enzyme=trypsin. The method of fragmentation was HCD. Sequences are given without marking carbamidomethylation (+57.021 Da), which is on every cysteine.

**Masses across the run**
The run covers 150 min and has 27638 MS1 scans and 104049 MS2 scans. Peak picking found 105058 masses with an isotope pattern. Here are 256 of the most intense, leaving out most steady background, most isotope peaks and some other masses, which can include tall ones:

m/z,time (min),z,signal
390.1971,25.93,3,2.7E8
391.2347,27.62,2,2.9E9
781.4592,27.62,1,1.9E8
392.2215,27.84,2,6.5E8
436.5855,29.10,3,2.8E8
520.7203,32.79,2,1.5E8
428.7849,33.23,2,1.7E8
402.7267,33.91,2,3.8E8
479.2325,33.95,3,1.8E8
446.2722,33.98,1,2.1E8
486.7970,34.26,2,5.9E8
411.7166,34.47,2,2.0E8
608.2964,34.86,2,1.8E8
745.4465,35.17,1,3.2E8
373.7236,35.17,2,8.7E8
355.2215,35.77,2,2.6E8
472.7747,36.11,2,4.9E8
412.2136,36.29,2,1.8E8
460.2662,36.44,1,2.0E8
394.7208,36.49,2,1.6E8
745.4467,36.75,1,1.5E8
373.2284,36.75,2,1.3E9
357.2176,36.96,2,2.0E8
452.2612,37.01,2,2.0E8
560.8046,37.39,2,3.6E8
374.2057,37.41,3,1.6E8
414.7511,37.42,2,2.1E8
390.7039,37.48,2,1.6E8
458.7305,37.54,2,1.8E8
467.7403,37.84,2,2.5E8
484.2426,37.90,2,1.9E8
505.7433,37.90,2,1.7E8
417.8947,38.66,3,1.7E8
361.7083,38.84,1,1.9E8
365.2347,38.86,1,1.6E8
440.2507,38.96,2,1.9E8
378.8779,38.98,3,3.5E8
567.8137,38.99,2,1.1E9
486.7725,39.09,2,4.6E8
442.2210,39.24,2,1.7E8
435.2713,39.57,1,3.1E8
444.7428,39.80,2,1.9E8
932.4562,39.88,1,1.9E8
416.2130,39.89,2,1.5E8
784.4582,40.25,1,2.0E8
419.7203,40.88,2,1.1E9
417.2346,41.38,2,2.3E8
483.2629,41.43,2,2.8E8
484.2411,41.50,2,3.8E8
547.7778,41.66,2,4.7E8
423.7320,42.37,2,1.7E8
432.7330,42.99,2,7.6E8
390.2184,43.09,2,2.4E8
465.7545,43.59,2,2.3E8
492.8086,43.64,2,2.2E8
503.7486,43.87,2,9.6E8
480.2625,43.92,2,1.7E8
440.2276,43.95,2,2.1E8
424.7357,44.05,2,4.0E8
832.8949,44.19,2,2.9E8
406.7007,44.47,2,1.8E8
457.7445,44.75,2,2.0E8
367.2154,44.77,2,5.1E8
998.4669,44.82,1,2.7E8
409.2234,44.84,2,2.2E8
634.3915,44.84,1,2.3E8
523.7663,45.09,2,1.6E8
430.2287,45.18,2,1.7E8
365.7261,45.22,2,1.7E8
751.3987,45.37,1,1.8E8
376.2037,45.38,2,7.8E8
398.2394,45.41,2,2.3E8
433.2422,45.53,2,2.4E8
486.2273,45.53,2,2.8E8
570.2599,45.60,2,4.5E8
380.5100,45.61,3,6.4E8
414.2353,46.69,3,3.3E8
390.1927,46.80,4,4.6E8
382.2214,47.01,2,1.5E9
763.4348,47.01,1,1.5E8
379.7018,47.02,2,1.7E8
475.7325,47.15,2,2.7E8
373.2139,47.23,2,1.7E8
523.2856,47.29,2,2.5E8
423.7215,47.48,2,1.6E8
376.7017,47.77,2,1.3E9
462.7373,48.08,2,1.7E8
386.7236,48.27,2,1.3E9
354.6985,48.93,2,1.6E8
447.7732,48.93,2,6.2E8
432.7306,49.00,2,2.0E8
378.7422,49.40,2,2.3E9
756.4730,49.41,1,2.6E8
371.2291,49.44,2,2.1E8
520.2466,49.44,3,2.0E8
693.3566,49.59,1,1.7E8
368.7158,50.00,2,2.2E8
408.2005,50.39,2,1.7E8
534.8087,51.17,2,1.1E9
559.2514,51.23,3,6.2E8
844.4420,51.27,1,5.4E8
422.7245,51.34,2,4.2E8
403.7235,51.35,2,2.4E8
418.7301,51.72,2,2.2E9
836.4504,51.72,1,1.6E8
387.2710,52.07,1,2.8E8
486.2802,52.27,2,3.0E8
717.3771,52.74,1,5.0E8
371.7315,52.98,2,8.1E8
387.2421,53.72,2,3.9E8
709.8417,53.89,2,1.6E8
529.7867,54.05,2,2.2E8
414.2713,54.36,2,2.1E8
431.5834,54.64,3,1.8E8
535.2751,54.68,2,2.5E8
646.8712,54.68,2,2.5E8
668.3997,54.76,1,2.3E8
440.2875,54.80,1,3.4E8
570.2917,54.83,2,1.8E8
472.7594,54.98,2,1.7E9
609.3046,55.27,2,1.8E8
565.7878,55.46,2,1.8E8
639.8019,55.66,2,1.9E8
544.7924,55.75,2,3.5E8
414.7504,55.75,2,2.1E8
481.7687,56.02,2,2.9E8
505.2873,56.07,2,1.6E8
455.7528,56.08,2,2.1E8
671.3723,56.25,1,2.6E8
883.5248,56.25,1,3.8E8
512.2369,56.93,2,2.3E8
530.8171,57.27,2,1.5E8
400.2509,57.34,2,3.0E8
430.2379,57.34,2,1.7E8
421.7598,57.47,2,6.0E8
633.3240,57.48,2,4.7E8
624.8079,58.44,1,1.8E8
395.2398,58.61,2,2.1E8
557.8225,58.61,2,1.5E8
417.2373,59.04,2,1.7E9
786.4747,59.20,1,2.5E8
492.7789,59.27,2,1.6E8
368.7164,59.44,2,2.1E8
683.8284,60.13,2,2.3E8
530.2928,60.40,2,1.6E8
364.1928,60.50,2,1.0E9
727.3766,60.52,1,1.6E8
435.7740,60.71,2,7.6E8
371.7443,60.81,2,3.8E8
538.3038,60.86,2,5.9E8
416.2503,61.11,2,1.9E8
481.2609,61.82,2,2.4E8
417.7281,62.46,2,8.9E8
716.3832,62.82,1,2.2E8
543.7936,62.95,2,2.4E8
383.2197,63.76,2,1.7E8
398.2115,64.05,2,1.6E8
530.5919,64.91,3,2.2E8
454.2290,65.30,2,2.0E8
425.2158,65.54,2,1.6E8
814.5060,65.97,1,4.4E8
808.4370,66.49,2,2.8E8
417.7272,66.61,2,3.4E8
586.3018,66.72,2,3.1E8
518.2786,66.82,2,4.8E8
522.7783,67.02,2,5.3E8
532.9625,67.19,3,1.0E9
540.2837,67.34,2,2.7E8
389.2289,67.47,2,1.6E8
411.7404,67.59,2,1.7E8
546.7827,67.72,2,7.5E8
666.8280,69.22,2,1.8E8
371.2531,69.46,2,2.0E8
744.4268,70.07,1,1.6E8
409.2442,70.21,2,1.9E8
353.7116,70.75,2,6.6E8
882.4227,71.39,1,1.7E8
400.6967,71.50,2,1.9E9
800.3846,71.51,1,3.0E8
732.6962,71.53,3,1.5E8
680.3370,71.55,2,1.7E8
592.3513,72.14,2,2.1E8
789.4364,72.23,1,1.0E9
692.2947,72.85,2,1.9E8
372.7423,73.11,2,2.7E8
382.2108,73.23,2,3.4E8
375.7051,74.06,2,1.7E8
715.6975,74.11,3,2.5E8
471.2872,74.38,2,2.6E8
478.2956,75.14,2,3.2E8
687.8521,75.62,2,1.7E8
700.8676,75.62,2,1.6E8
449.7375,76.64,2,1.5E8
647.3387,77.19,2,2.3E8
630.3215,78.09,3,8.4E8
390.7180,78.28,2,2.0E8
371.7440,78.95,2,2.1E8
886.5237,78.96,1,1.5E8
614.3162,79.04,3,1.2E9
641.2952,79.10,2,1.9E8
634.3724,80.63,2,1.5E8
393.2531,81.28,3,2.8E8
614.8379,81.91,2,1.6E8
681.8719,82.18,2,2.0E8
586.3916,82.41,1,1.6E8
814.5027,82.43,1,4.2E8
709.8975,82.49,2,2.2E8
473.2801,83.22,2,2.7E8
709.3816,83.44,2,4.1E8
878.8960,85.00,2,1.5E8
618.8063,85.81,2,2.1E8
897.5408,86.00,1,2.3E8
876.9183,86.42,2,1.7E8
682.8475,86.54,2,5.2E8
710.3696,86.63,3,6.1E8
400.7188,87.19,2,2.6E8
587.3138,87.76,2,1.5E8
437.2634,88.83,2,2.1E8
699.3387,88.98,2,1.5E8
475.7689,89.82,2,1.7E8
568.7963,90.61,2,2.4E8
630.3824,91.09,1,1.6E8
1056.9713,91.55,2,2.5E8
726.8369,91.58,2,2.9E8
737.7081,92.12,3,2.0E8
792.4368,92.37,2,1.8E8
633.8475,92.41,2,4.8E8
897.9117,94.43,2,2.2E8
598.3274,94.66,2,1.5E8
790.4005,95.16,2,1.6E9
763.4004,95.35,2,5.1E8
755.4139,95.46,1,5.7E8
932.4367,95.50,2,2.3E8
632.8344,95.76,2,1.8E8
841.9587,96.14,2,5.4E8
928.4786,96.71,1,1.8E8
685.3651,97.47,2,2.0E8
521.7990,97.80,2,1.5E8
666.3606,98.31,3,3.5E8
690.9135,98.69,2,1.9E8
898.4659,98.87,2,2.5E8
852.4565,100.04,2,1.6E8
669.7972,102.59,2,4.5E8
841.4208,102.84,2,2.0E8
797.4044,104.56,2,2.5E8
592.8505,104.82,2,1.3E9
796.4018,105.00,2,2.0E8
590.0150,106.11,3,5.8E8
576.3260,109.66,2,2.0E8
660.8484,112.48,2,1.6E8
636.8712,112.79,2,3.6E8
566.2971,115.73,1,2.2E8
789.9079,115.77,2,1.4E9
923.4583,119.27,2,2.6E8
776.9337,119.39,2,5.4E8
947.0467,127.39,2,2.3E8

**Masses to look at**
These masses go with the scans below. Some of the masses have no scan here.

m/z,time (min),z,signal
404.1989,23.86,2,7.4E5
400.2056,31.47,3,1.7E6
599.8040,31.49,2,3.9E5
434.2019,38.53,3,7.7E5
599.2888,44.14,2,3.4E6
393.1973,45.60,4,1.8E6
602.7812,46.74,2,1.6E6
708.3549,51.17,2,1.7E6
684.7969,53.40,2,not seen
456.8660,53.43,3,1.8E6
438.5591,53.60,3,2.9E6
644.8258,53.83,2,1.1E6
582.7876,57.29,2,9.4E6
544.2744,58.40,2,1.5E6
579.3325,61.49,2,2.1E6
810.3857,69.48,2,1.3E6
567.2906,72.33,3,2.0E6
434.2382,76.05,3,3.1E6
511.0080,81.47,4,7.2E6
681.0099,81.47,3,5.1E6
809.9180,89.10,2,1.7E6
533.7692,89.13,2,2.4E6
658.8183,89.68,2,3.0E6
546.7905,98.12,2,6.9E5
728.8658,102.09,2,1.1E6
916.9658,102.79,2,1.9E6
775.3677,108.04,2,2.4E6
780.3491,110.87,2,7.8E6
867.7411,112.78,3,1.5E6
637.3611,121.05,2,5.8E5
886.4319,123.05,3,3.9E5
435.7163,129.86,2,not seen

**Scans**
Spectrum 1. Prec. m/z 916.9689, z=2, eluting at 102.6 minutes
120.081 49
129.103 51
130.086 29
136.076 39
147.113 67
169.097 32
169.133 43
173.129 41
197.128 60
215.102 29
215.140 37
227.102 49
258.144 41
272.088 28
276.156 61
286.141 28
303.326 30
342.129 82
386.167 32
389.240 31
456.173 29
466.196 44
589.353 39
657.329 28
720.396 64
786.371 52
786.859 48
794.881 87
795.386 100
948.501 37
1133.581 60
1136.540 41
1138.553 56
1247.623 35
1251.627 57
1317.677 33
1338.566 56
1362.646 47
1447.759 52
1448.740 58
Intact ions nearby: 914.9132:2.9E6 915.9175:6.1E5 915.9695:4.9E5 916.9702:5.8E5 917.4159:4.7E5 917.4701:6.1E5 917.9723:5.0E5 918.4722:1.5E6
Candidates:
- VDGNPVIEVQYLEETK | 85%
Peak annotations: 129.103 [y1-H2O], 130.086 [y1-NH3], 136.076 [imm(Y)], 147.113 [y1], 215.102 [b2], 386.167 [b4], 466.196 [b5-NH3], 1138.553 [y9], 1251.627 [y10], 1447.759 [y12]

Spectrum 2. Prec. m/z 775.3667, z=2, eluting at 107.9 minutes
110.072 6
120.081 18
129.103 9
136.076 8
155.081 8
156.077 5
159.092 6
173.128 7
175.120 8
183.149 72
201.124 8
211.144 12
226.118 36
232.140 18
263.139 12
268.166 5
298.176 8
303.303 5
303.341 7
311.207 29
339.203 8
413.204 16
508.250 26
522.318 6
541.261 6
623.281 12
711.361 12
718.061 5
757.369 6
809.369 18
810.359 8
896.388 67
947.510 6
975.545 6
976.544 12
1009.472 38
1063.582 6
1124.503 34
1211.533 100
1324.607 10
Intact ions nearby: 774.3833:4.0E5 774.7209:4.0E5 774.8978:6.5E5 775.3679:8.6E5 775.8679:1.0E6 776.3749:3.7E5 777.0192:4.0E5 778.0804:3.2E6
Candidates:
- AGPISDISWDFEGR | 99%
Peak annotations: 120.081 [imm(F)], 155.081 [GP internal], 159.092 [imm(W)], 173.128 [IS-CO internal], 175.120 [y1], 183.149 [PI-CO internal], 201.124 [IS internal], 211.144 [PI internal], 226.118 [b3], 232.140 [y2], 268.166 [GPI internal], 298.176 [PIS internal], 311.207 [a4], 339.203 [b4], 413.204 [PISD internal], 508.250 [y4], 541.261 [b6], 623.281 [y5], 896.388 [y7], 1009.472 [y8], 1124.503 [y9], 1211.533 [y10], 1324.607 [y11]

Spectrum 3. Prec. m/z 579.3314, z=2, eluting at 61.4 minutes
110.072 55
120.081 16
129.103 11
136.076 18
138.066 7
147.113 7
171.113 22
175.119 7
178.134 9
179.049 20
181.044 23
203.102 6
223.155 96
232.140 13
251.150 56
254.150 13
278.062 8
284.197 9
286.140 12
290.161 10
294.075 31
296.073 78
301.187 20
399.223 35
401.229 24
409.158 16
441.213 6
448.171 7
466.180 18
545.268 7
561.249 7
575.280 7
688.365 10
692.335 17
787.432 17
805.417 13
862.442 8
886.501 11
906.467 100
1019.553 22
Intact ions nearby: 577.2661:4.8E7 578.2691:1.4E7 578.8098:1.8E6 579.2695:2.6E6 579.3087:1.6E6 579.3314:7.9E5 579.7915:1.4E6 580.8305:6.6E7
Candidates:
- GTIVVINAENK | 90%
Peak annotations: 129.103 [y1-H2O], 147.113 [y1], 254.150 [b3-H2O], 575.280 [y5], 688.365 [y6], 787.432 [y7], 886.501 [y8]

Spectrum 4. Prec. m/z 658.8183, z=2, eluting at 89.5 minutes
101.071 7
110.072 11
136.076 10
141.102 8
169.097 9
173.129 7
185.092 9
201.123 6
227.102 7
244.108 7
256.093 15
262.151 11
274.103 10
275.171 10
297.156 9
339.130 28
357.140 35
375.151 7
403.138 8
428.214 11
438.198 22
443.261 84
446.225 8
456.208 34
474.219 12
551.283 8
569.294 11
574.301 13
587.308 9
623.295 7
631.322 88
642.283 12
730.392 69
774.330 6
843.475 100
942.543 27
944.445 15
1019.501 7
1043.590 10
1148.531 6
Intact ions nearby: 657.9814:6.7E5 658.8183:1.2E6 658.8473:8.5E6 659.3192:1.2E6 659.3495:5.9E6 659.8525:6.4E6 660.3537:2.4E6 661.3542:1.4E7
Candidates:
- APEGSIFVLHSC | 65%
Peak annotations: 110.072 [imm(H)], 141.102 [a2], 169.097 [b2], 403.138 [y3], 623.295 [y11++], 1019.501 [y9], 1148.531 [y10]

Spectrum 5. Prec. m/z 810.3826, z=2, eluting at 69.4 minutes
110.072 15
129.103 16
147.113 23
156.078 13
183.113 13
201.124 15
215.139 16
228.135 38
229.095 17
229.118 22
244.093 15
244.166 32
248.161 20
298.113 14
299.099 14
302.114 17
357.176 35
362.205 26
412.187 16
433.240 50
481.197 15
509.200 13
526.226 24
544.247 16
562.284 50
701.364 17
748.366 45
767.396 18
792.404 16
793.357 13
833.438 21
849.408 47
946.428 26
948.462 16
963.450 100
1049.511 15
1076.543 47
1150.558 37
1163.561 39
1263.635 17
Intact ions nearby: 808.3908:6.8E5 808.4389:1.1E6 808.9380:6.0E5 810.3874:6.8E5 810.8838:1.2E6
Candidates:
- IDNNSINTWEANTK | 99%
Peak annotations: 129.103 [y1-H2O], 147.113 [y1], 201.124 [a2], 228.135 [IN internal], 229.095 [NN internal], 229.118 [b2], 248.161 [y2], 362.205 [y3], 433.240 [y4], 526.226 [b5-H2O], 544.247 [b5], 562.284 [y5], 748.366 [y6], 849.408 [y7], 946.428 [y8-NH3], 963.450 [y8], 1076.543 [y9], 1163.561 [y10]

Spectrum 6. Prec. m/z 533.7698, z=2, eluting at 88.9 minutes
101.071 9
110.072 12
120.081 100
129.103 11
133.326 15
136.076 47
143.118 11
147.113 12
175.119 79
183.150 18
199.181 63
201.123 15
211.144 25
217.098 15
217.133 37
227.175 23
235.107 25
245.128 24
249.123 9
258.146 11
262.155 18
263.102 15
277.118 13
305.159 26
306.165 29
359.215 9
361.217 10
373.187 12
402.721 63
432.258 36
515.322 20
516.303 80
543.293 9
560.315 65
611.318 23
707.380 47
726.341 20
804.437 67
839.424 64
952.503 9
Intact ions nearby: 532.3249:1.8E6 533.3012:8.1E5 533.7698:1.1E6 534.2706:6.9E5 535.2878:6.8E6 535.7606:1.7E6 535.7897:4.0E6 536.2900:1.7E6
Candidates:
- FDPFQAVSR | 99%
Peak annotations: 101.071 [imm(Q)], 120.081 [imm(F)], 175.119 [y1], 235.107 [a2], 245.128 [y2-NH3], 258.146 [AVS internal], 262.155 [y2], 263.102 [b2], 361.217 [y3], 373.187 [PFQ internal], 402.721 [y7++], 432.258 [y4], 543.293 [y5-NH3], 560.315 [y5], 707.380 [y6], 804.437 [y7]
Apparently also in the isolation window: IILDFTTSR, 2+, precursor 533.30. Ions: 227.175 [b2], 611.318 [y5], 726.341 [y6], 839.424 [y7], 952.503 [y8]

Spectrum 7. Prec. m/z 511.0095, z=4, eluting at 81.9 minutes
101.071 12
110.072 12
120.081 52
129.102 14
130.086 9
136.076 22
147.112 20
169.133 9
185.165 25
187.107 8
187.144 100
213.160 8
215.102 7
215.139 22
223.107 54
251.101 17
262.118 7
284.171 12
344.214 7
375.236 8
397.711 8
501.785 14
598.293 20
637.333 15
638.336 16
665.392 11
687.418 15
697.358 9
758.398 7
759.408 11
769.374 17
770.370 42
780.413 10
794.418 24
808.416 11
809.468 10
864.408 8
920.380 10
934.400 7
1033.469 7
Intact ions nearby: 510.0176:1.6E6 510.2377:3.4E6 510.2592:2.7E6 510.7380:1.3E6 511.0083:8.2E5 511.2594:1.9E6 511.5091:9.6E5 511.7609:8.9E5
Candidates:
- TIVDGYSHFNLPVAQDHK | 90%
Peak annotations: 101.071 [imm(Q)], 110.072 [imm(H)], 120.081 [imm(F)], 129.102 [y1-H2O], 130.086 [y1-NH3], 136.076 [imm(Y)], 147.112 [y1], 185.165 [IV-CO internal], 187.107 [VD-CO internal], 187.144 [a2], 213.160 [IV internal], 215.102 [VD internal], 215.139 [b2], 223.107 [YS-CO internal], 251.101 [YS internal], 262.118 [FN internal], 284.171 [y2], 397.711 [y7++], 598.293 [y5], 697.358 [y6], 769.374 [y13-H2O++], 794.418 [y7], 864.408 [y15++]

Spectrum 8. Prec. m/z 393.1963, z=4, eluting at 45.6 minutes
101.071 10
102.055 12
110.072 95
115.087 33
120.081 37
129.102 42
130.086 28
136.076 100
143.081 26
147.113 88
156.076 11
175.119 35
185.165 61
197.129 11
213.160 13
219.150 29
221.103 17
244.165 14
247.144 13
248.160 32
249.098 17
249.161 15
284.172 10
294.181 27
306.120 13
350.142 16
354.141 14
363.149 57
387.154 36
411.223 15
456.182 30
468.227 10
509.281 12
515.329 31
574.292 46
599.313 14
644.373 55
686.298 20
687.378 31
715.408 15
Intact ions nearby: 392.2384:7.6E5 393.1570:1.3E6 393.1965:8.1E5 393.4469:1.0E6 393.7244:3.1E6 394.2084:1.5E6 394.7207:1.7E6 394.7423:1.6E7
Candidates:
- YDHTINQVDSLHK | 90%
Peak annotations: 101.071 [imm(Q)], 110.072 [imm(H)], 129.102 [y1-H2O], 130.086 [y1-NH3], 136.076 [imm(Y)], 147.113 [y1], 284.172 [y2], 354.141 [DHT internal], 599.313 [y5]

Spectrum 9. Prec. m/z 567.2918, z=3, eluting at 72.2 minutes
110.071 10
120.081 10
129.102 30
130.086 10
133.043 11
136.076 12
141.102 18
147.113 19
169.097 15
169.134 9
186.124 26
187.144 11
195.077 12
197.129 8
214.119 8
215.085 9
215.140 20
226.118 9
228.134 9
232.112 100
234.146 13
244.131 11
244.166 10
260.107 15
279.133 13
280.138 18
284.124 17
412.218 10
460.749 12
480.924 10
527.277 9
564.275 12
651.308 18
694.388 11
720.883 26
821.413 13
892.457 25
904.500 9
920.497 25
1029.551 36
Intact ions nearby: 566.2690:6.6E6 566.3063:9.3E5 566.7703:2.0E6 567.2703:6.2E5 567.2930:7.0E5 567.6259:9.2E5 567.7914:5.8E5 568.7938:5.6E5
Candidates:
- CVPADKPLDDELLSK | 85%
Peak annotations: 129.102 [y1-H2O], 130.086 [y1-NH3], 133.043 [a1], 147.113 [y1], 232.112 [a2], 234.146 [y2], 260.107 [b2], 284.124 [PAD internal], 412.218 [PADK internal], 480.924 [y13+++], 720.883 [y13++], 1029.551 [y9]

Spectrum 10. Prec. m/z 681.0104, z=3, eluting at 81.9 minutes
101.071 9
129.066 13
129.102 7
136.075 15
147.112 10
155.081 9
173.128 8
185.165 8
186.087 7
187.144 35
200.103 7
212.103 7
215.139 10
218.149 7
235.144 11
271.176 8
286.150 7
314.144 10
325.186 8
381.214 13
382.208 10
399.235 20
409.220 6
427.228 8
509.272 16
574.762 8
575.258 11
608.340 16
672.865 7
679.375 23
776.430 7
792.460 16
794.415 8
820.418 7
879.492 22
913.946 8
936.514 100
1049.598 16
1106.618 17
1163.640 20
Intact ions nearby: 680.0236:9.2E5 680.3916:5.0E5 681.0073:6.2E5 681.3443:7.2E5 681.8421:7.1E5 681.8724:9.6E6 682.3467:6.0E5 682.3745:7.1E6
The same neutral mass as scan 7, at another charge and at about the same time. Shared peaks include that scan's b2, y1 and y7.
Candidates:
- TIVDGYSHFNLPVAQDHK | 50%
Peak annotations: 101.071 [imm(Q)], 129.102 [y1-H2O], 136.075 [imm(Y)], 147.112 [y1], 187.144 [a2], 200.103 [y3++], 215.139 [b2], 794.415 [y7], 913.946 [y16++]

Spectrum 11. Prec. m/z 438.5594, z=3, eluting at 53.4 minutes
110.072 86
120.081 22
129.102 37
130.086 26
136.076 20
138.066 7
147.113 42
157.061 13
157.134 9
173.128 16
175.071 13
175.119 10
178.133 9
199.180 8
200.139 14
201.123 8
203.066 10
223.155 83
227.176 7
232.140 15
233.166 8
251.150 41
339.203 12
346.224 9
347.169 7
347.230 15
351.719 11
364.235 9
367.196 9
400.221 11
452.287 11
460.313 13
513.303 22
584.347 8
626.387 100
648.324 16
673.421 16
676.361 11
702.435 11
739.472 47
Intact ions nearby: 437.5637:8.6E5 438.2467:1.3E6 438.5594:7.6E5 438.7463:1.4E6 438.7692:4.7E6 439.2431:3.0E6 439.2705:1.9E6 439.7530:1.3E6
Candidates:
- TSLQYGIMCLK | 60%
- SLYERGMESLK as its M+1 isotope | 5%
Peak annotations, assuming the first: 129.102 [y1-H2O], 130.086 [y1-NH3], 136.076 [imm(Y)], 147.113 [y1]

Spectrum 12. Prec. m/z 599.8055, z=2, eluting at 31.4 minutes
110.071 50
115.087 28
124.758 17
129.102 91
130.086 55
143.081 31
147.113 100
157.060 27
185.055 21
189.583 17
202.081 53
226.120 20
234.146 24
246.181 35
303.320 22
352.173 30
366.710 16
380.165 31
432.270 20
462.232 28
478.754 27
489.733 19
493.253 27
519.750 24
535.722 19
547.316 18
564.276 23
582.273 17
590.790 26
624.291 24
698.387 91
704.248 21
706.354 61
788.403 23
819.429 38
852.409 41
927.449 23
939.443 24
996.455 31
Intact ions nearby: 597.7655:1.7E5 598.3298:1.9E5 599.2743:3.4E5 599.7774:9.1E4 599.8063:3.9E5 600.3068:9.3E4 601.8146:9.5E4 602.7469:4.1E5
Candidates:
- ANGHLMLNNSK | 99%
Peak annotations: 110.071 [imm(H)], 129.102 [y1-H2O], 130.086 [y1-NH3], 147.113 [y1], 234.146 [y2], 352.173 [a4], 380.165 [b4], 462.232 [y4], 478.754 [y8++], 493.253 [b5], 564.276 [y10++], 590.790 [prec-H2O++], 624.291 [b6], 706.354 [y6], 819.429 [y7]

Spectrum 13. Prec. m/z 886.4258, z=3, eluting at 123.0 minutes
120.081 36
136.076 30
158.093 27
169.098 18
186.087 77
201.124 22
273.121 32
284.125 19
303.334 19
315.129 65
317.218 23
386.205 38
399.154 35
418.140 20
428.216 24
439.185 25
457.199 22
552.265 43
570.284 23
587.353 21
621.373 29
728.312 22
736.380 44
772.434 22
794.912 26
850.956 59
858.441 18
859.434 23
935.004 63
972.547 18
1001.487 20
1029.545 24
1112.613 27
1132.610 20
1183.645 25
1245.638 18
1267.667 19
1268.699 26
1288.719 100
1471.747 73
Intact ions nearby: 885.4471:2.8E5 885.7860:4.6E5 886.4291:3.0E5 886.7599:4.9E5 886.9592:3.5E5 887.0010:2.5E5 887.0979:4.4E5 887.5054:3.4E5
Candidates:
- NAELLDINGMDPETGDTVLHEFVK | 90%
Peak annotations: 120.081 [imm(F)], 158.093 [a2], 186.087 [b2], 315.129 [b3], 418.140 [NGMD internal], 428.216 [b4], 736.380 [y13++], 772.434 [y6], 972.547 [y8], 1001.487 [y18++], 1245.638 [y11], 1471.747 [y13]

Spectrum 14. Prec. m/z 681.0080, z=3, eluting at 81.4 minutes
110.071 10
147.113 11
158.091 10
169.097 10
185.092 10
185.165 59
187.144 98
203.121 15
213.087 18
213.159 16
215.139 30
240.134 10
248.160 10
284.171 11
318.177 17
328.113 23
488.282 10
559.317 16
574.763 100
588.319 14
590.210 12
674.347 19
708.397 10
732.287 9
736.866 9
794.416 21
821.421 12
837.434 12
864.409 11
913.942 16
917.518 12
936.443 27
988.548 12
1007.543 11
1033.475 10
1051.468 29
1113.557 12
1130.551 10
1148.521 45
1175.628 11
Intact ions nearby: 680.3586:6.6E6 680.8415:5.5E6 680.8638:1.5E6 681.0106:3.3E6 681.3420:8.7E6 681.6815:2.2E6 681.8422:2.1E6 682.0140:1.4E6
Same neutral mass as scan 7, at another charge and at about the same time. Shared peaks include scan 7's b2, y1, y2, y7 and y15++.
Candidates:
- TIVDGYSHFNLPVAQDHK | 85%
Peak annotations: 110.071 [imm(H)], 147.113 [y1], 187.144 [a2], 215.139 [b2], 284.171 [y2], 794.416 [y7], 864.409 [y15++], 913.942 [y16++]

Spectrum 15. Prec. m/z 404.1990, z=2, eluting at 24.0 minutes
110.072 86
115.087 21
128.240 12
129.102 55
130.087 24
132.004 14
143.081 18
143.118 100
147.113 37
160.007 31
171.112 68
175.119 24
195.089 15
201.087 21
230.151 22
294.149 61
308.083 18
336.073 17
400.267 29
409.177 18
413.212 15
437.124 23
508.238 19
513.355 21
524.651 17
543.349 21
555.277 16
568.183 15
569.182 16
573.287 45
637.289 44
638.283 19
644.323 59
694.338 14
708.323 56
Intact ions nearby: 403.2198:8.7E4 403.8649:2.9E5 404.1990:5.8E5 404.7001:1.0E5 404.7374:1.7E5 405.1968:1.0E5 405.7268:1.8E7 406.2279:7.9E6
Candidates:
- VAEVDM[Oxidation]K | 99%
Peak annotations: 129.102 [y1-H2O], 130.087 [y1-NH3], 143.118 [a2], 147.113 [y1], 171.112 [b2], 230.151 [y2-CH4SO], 294.149 [y2], 409.177 [y3], 508.238 [y4], 573.287 [y5-CH4SO], 637.289 [y5], 644.323 [y6-CH4SO], 708.323 [y6]

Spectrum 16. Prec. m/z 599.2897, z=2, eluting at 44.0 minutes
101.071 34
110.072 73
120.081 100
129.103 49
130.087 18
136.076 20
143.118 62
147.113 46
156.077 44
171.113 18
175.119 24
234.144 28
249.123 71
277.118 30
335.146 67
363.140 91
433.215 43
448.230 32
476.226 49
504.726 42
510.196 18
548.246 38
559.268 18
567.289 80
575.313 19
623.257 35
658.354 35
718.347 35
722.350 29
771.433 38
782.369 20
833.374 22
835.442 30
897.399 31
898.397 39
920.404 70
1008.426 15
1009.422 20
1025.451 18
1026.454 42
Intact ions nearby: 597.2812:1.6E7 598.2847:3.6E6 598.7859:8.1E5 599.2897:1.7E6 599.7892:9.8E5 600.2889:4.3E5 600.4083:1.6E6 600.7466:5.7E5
Against scan 12, this peptide measures about 1.03 Da lighter. Shared peaks include scan 12's y1 and y2. Shifted by that mass: that scan's b6 to 623.257.
Candidates:
- AN[Ammonia-loss]GHLM[Oxidation]LNNSK | 70%
Peak annotations: 110.072 [imm(H)], 129.103 [y1-H2O], 130.087 [y1-NH3], 147.113 [y1], 234.144 [y2], 335.146 [a4], 363.140 [b4], 448.230 [a5], 476.226 [b5], 567.289 [prec-CH4SO++], 575.313 [y5], 623.257 [b6], 658.354 [y6-CH4SO], 722.350 [y6], 771.433 [y7-CH4SO], 835.442 [y7]

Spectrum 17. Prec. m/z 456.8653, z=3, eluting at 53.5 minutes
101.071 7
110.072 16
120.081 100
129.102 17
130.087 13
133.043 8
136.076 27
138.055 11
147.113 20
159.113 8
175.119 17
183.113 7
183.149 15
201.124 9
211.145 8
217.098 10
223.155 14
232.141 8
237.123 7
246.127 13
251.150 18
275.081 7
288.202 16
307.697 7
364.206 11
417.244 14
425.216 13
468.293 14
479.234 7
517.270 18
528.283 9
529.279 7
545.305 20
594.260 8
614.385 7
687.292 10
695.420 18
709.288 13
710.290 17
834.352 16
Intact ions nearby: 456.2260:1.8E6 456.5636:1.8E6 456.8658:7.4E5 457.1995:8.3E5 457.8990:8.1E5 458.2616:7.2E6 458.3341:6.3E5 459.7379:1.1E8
Candidates:
- FNCLFCNHEK | 90%
Peak annotations: 110.072 [imm(H)], 120.081 [imm(F)], 129.102 [y1-H2O], 130.087 [y1-NH3], 133.043 [imm(C(cam))], 147.113 [y1], 687.292 [y5], 834.352 [y6]

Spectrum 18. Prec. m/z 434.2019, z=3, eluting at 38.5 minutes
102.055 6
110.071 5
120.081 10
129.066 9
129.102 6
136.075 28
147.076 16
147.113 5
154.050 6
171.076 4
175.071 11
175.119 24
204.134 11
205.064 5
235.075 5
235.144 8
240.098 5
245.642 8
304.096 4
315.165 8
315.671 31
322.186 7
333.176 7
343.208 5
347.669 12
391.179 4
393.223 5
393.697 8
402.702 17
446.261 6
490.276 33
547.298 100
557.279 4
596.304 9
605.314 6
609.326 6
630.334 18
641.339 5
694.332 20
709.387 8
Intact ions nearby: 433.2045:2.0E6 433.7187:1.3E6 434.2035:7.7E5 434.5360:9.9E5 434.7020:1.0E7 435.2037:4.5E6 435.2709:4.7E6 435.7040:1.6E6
Candidates: unknown

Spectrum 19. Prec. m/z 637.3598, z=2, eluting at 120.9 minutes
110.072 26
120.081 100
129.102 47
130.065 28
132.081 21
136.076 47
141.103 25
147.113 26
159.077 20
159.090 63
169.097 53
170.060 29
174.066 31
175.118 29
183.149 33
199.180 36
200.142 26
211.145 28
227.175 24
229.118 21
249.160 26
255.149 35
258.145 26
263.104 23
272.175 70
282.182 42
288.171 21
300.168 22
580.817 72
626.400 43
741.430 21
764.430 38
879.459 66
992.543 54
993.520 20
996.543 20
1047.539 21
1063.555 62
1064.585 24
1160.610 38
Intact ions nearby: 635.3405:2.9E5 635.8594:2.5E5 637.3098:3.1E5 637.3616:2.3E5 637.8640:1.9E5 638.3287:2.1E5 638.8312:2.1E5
Candidates:
- IPALDFILTDR | 99%
Peak annotations: 120.081 [imm(F)], 175.118 [y1], 183.149 [a2], 211.145 [b2], 282.182 [b3], 580.817 [y10++], 764.430 [y6], 879.459 [y7], 992.543 [y8]

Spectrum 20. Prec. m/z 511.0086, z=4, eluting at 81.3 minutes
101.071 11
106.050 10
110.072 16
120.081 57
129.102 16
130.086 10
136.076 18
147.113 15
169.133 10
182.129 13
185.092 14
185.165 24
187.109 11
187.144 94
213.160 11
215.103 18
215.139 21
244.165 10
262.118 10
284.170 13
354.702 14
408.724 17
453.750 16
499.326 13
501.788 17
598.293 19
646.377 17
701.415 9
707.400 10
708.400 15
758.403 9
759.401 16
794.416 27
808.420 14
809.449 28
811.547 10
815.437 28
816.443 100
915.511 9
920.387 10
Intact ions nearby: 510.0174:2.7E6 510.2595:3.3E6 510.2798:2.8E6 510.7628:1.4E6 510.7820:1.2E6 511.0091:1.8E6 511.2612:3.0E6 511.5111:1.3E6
The same neutral mass as scan 14, at another charge and at about the same time. The peaks in common include that scan's b2, y1, y2 and y7.
Candidates:
- TIVDGYSHFNLPVAQDHK | 90%
Peak annotations: 101.071 [imm(Q)], 110.072 [imm(H)], 120.081 [imm(F)], 129.102 [y1-H2O], 130.086 [y1-NH3], 136.076 [imm(Y)], 147.113 [y1], 187.144 [a2], 215.139 [b2], 284.170 [y2], 598.293 [y5], 794.416 [y7]

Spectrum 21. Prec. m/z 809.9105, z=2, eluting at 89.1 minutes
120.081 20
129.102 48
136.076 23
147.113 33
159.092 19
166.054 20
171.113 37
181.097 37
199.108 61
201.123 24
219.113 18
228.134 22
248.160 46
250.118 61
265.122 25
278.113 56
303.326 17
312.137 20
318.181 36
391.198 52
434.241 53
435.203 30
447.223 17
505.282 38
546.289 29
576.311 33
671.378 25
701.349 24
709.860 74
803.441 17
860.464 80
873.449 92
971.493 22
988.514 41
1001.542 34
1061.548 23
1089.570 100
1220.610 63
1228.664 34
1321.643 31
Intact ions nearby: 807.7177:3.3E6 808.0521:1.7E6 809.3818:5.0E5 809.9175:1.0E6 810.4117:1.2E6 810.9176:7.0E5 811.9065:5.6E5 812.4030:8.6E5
Candidates:
- LSPTMTQGNLAAWTK | 90%
Peak annotations: 129.102 [y1-H2O], 147.113 [y1], 159.092 [imm(W)], 171.113 [PT-CO internal], 181.097 [PT-H2O internal], 199.108 [PT internal], 201.123 [b2], 228.134 [NL internal], 248.160 [y2], 434.241 [y3], 505.282 [y4], 576.311 [y5], 701.349 [y13-NH3++], 709.860 [y13++], 803.441 [y7], 860.464 [y8], 971.493 [y9-NH3], 988.514 [y9], 1089.570 [y10], 1220.610 [y11], 1321.643 [y12]

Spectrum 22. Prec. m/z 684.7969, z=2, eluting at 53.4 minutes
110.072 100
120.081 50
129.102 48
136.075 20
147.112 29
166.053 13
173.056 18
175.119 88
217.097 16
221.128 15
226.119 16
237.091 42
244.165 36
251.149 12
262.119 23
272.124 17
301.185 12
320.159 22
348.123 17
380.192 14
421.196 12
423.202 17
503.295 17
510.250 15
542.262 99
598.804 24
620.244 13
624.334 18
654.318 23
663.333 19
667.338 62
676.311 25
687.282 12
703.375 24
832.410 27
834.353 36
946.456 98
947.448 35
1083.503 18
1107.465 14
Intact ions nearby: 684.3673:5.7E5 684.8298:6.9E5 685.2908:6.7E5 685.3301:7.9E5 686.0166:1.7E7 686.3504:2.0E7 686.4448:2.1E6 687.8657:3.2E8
Same neutral mass as scan 17, in a different charge state and at about the same time. Recurring here: scan 17's y1, y5 and y6.
Candidates:
- FNCLFCNHEK | 99%
Peak annotations: 110.072 [imm(H)], 120.081 [imm(F)], 129.102 [y1-H2O], 147.112 [y1], 262.119 [b2], 687.282 [y5], 834.353 [y6], 947.448 [y7], 1107.465 [y8]

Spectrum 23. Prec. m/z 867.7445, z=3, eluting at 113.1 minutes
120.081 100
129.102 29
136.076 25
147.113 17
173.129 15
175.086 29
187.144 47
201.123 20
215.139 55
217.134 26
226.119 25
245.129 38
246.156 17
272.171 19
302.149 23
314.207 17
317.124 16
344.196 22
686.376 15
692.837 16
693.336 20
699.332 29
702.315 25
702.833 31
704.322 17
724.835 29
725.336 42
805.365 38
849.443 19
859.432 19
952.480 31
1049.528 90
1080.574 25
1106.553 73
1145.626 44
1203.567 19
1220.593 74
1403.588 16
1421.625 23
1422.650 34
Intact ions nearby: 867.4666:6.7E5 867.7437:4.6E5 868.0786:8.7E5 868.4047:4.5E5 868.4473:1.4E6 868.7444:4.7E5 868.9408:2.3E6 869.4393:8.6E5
Candidates: not identified

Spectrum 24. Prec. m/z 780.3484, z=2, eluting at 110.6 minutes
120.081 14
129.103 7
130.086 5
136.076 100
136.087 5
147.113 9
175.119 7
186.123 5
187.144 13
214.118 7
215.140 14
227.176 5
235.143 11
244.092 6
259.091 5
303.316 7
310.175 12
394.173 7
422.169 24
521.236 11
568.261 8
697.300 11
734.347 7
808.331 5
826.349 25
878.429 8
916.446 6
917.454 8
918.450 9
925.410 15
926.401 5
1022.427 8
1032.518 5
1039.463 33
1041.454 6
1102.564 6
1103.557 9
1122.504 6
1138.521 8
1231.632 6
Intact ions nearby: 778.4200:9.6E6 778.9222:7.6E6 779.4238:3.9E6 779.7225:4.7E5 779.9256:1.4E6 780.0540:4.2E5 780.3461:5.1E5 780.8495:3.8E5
Candidates:
- [Gln->pyro-Glu]-QFYVNVEEEEYK | 99%
Peak annotations: 120.081 [imm(F)], 129.103 [y1-H2O], 130.086 [y1-NH3], 136.076 [imm(Y)], 147.113 [y1], 186.123 [VN-CO internal], 214.118 [VN internal], 259.091 [EE internal], 310.175 [y2], 394.173 [a3], 422.169 [b3], 521.236 [b4], 568.261 [y4], 697.300 [y5], 734.347 [b6], 808.331 [y6-H2O], 826.349 [y6], 925.410 [y7], 1022.427 [y8-NH3], 1039.463 [y8], 1138.521 [y9]

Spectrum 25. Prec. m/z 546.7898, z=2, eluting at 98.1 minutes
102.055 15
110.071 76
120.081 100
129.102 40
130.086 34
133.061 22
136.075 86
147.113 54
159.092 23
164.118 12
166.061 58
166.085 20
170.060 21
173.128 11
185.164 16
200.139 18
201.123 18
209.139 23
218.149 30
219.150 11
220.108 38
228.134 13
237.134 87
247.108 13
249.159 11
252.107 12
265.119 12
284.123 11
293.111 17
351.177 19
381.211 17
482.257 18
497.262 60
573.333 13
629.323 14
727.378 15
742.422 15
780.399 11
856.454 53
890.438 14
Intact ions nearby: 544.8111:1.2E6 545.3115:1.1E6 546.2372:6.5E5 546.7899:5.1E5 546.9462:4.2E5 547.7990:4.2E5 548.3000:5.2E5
Candidates:
- VHNLFTYAK | 90%
Peak annotations: 110.071 [imm(H)], 120.081 [imm(F)], 129.102 [y1-H2O], 130.086 [y1-NH3], 136.075 [imm(Y)], 147.113 [y1], 200.139 [y2-H2O], 201.123 [y2-NH3], 209.139 [a2], 218.149 [y2], 228.134 [NL internal], 237.134 [b2], 247.108 [TY-H2O internal], 252.107 [HN internal], 265.119 [TY internal], 351.177 [b3], 381.211 [y3], 482.257 [y4], 497.262 [y8++], 629.323 [y5], 856.454 [y7]

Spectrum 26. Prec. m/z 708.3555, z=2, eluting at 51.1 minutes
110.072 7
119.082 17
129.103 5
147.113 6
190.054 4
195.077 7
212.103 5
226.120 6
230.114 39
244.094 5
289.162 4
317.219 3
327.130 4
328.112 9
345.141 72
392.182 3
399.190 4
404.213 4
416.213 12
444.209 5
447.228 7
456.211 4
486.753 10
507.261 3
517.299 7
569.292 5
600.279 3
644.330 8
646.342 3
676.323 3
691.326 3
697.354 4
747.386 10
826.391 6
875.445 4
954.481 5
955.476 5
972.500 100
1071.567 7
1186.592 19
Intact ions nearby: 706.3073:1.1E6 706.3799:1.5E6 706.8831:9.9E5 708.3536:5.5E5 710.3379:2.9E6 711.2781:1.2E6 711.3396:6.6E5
Candidates:
- TQDVPQTELQEK | 99%
Peak annotations: 129.103 [y1-H2O], 147.113 [y1], 212.103 [b2-H2O], 226.120 [PQ internal], 230.114 [b2], 244.094 [QD internal], 327.130 [b3-H2O], 328.112 [b3-NH3], 345.141 [b3], 404.213 [y3], 416.213 [a4], 444.209 [b4], 456.211 [PQTE internal], 486.753 [y8++], 517.299 [y4], 569.292 [PQTEL internal], 646.342 [y5], 697.354 [PQTELQ internal], 747.386 [y6], 875.445 [y7], 954.481 [y8-H2O], 955.476 [y8-NH3], 972.500 [y8], 1071.567 [y9], 1186.592 [y10]

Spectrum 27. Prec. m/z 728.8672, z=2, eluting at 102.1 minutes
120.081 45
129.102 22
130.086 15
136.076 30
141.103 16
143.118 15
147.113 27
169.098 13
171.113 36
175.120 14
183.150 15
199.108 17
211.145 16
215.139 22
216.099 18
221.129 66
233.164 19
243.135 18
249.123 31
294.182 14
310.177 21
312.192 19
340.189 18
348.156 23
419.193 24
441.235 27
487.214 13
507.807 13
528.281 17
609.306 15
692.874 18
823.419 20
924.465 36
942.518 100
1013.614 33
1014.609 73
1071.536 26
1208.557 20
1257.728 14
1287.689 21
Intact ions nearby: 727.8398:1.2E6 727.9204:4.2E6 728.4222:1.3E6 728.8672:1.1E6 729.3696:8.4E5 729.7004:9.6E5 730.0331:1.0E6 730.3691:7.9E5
Candidates:
- GLTNFTSFEALEK | 90%
Peak annotations: 120.081 [imm(F)], 129.102 [y1-H2O], 130.086 [y1-NH3], 143.118 [a2], 147.113 [y1], 171.113 [b2], 348.156 [FEA internal], 823.419 [y7], 924.465 [y8], 1071.536 [y9]

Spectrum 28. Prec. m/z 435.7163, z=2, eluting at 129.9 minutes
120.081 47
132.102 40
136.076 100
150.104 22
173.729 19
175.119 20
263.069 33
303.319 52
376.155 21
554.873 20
Candidates:
- M[Oxidation]DLLSYL | 98%
Peak annotations: 132.102 [y1], 136.076 [imm(Y)], 263.069 [b2], 376.155 [b3]

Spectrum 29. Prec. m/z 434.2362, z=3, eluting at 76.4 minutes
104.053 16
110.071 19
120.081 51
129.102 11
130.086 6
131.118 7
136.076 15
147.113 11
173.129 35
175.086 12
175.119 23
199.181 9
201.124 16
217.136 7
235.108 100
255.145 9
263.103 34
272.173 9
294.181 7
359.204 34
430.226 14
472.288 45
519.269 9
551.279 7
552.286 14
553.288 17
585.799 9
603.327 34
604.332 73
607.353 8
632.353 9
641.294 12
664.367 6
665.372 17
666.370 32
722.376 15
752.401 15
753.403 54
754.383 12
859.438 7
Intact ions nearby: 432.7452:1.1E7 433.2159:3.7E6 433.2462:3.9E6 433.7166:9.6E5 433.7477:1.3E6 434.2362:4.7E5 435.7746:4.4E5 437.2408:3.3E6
Candidates:
- LQSLHDFITAR | 60%
Peak annotations: 110.071 [imm(H)], 120.081 [imm(F)], 175.119 [y1], 430.226 [y7++], 519.269 [b9-H2O++], 585.799 [y10-NH3++], 607.353 [y5], 722.376 [y6], 859.438 [y7]

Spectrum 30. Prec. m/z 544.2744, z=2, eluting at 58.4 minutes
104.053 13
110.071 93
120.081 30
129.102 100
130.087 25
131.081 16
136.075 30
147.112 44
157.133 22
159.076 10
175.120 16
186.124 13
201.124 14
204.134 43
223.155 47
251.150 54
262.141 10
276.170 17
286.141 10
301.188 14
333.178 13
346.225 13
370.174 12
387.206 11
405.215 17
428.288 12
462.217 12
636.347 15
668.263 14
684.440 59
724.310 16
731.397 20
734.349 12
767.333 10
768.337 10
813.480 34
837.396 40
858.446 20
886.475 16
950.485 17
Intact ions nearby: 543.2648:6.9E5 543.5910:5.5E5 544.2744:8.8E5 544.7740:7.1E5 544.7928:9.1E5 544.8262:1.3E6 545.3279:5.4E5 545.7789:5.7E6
Candidates:
- HLIFDEADK | 99%
Peak annotations: 110.071 [imm(H)], 120.081 [imm(F)], 129.102 [y1-H2O], 130.087 [y1-NH3], 147.112 [y1], 223.155 [a2], 251.150 [b2], 262.141 [y2], 333.178 [y3], 346.225 [b3-H2O], 462.217 [y4], 724.310 [y6], 837.396 [y7], 950.485 [y8]

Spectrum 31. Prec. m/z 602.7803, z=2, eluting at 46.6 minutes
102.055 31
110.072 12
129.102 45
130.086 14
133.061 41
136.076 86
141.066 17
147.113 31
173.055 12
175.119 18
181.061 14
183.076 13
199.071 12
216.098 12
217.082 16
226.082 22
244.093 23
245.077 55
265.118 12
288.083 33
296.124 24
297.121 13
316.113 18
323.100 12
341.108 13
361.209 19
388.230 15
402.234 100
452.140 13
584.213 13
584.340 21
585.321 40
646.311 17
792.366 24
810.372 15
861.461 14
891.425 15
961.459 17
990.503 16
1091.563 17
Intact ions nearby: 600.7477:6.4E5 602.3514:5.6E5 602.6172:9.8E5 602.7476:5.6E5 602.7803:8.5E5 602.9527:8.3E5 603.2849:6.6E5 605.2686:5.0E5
Candidates:
- TGHIAADGSVYN | 60%
Peak annotations: 110.072 [imm(H)], 133.061 [y1], 136.076 [imm(Y)], 141.066 [b2-H2O], 244.093 [ADG internal], 296.124 [y2], 792.366 [b9-H2O], 810.372 [b9], 891.425 [b10-H2O]

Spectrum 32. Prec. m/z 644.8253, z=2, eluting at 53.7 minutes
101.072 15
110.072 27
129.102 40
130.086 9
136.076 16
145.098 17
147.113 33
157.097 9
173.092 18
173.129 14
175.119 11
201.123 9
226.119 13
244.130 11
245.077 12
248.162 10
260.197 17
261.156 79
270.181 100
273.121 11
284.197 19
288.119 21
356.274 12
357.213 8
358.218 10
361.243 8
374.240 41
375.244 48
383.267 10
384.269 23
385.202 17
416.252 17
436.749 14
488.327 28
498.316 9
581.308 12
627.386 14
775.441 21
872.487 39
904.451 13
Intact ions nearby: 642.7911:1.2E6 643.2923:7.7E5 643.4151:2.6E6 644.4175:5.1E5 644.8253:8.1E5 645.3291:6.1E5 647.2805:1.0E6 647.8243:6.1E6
Candidates:
- TADEPPPYTVAK | 90%
Peak annotations: 129.102 [y1-H2O], 130.086 [y1-NH3], 136.076 [imm(Y)], 145.098 [a2], 147.113 [y1], 173.092 [b2], 201.123 [y2-NH3], 288.119 [b3], 436.749 [y8++], 775.441 [y7], 872.487 [y8]

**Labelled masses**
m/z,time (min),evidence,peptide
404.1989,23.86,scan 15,VAEVDM[Oxidation]K
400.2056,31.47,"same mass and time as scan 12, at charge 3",ANGHLMLNNSK
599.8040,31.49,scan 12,ANGHLMLNNSK
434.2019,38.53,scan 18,not assigned
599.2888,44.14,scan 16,AN[Ammonia-loss]GHLM[Oxidation]LNNSK (uncertain)
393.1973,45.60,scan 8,YDHTINQVDSLHK
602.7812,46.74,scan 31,TGHIAADGSVYN (uncertain)
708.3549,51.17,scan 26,TQDVPQTELQEK
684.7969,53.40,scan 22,FNCLFCNHEK
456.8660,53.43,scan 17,FNCLFCNHEK
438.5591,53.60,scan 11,TSLQYGIMCLK (uncertain)
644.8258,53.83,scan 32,TADEPPPYTVAK
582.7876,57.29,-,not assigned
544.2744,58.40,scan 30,HLIFDEADK
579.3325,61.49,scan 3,GTIVVINAENK
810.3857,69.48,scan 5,IDNNSINTWEANTK
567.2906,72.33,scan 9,CVPADKPLDDELLSK
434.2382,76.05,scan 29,LQSLHDFITAR (uncertain)
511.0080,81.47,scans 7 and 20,TIVDGYSHFNLPVAQDHK
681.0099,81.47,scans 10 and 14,TIVDGYSHFNLPVAQDHK
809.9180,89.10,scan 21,LSPTMTQGNLAAWTK
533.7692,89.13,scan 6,FDPFQAVSR
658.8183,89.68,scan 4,APEGSIFVLHSC (uncertain)
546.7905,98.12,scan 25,VHNLFTYAK
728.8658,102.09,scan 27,GLTNFTSFEALEK
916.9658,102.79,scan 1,VDGNPVIEVQYLEETK
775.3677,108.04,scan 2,AGPISDISWDFEGR
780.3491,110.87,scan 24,[Gln->pyro-Glu]-QFYVNVEEEEYK
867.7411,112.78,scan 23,not assigned
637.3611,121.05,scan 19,IPALDFILTDR
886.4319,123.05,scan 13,NAELLDINGMDPETGDTVLHEFVK
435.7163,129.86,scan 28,M[Oxidation]DLLSYL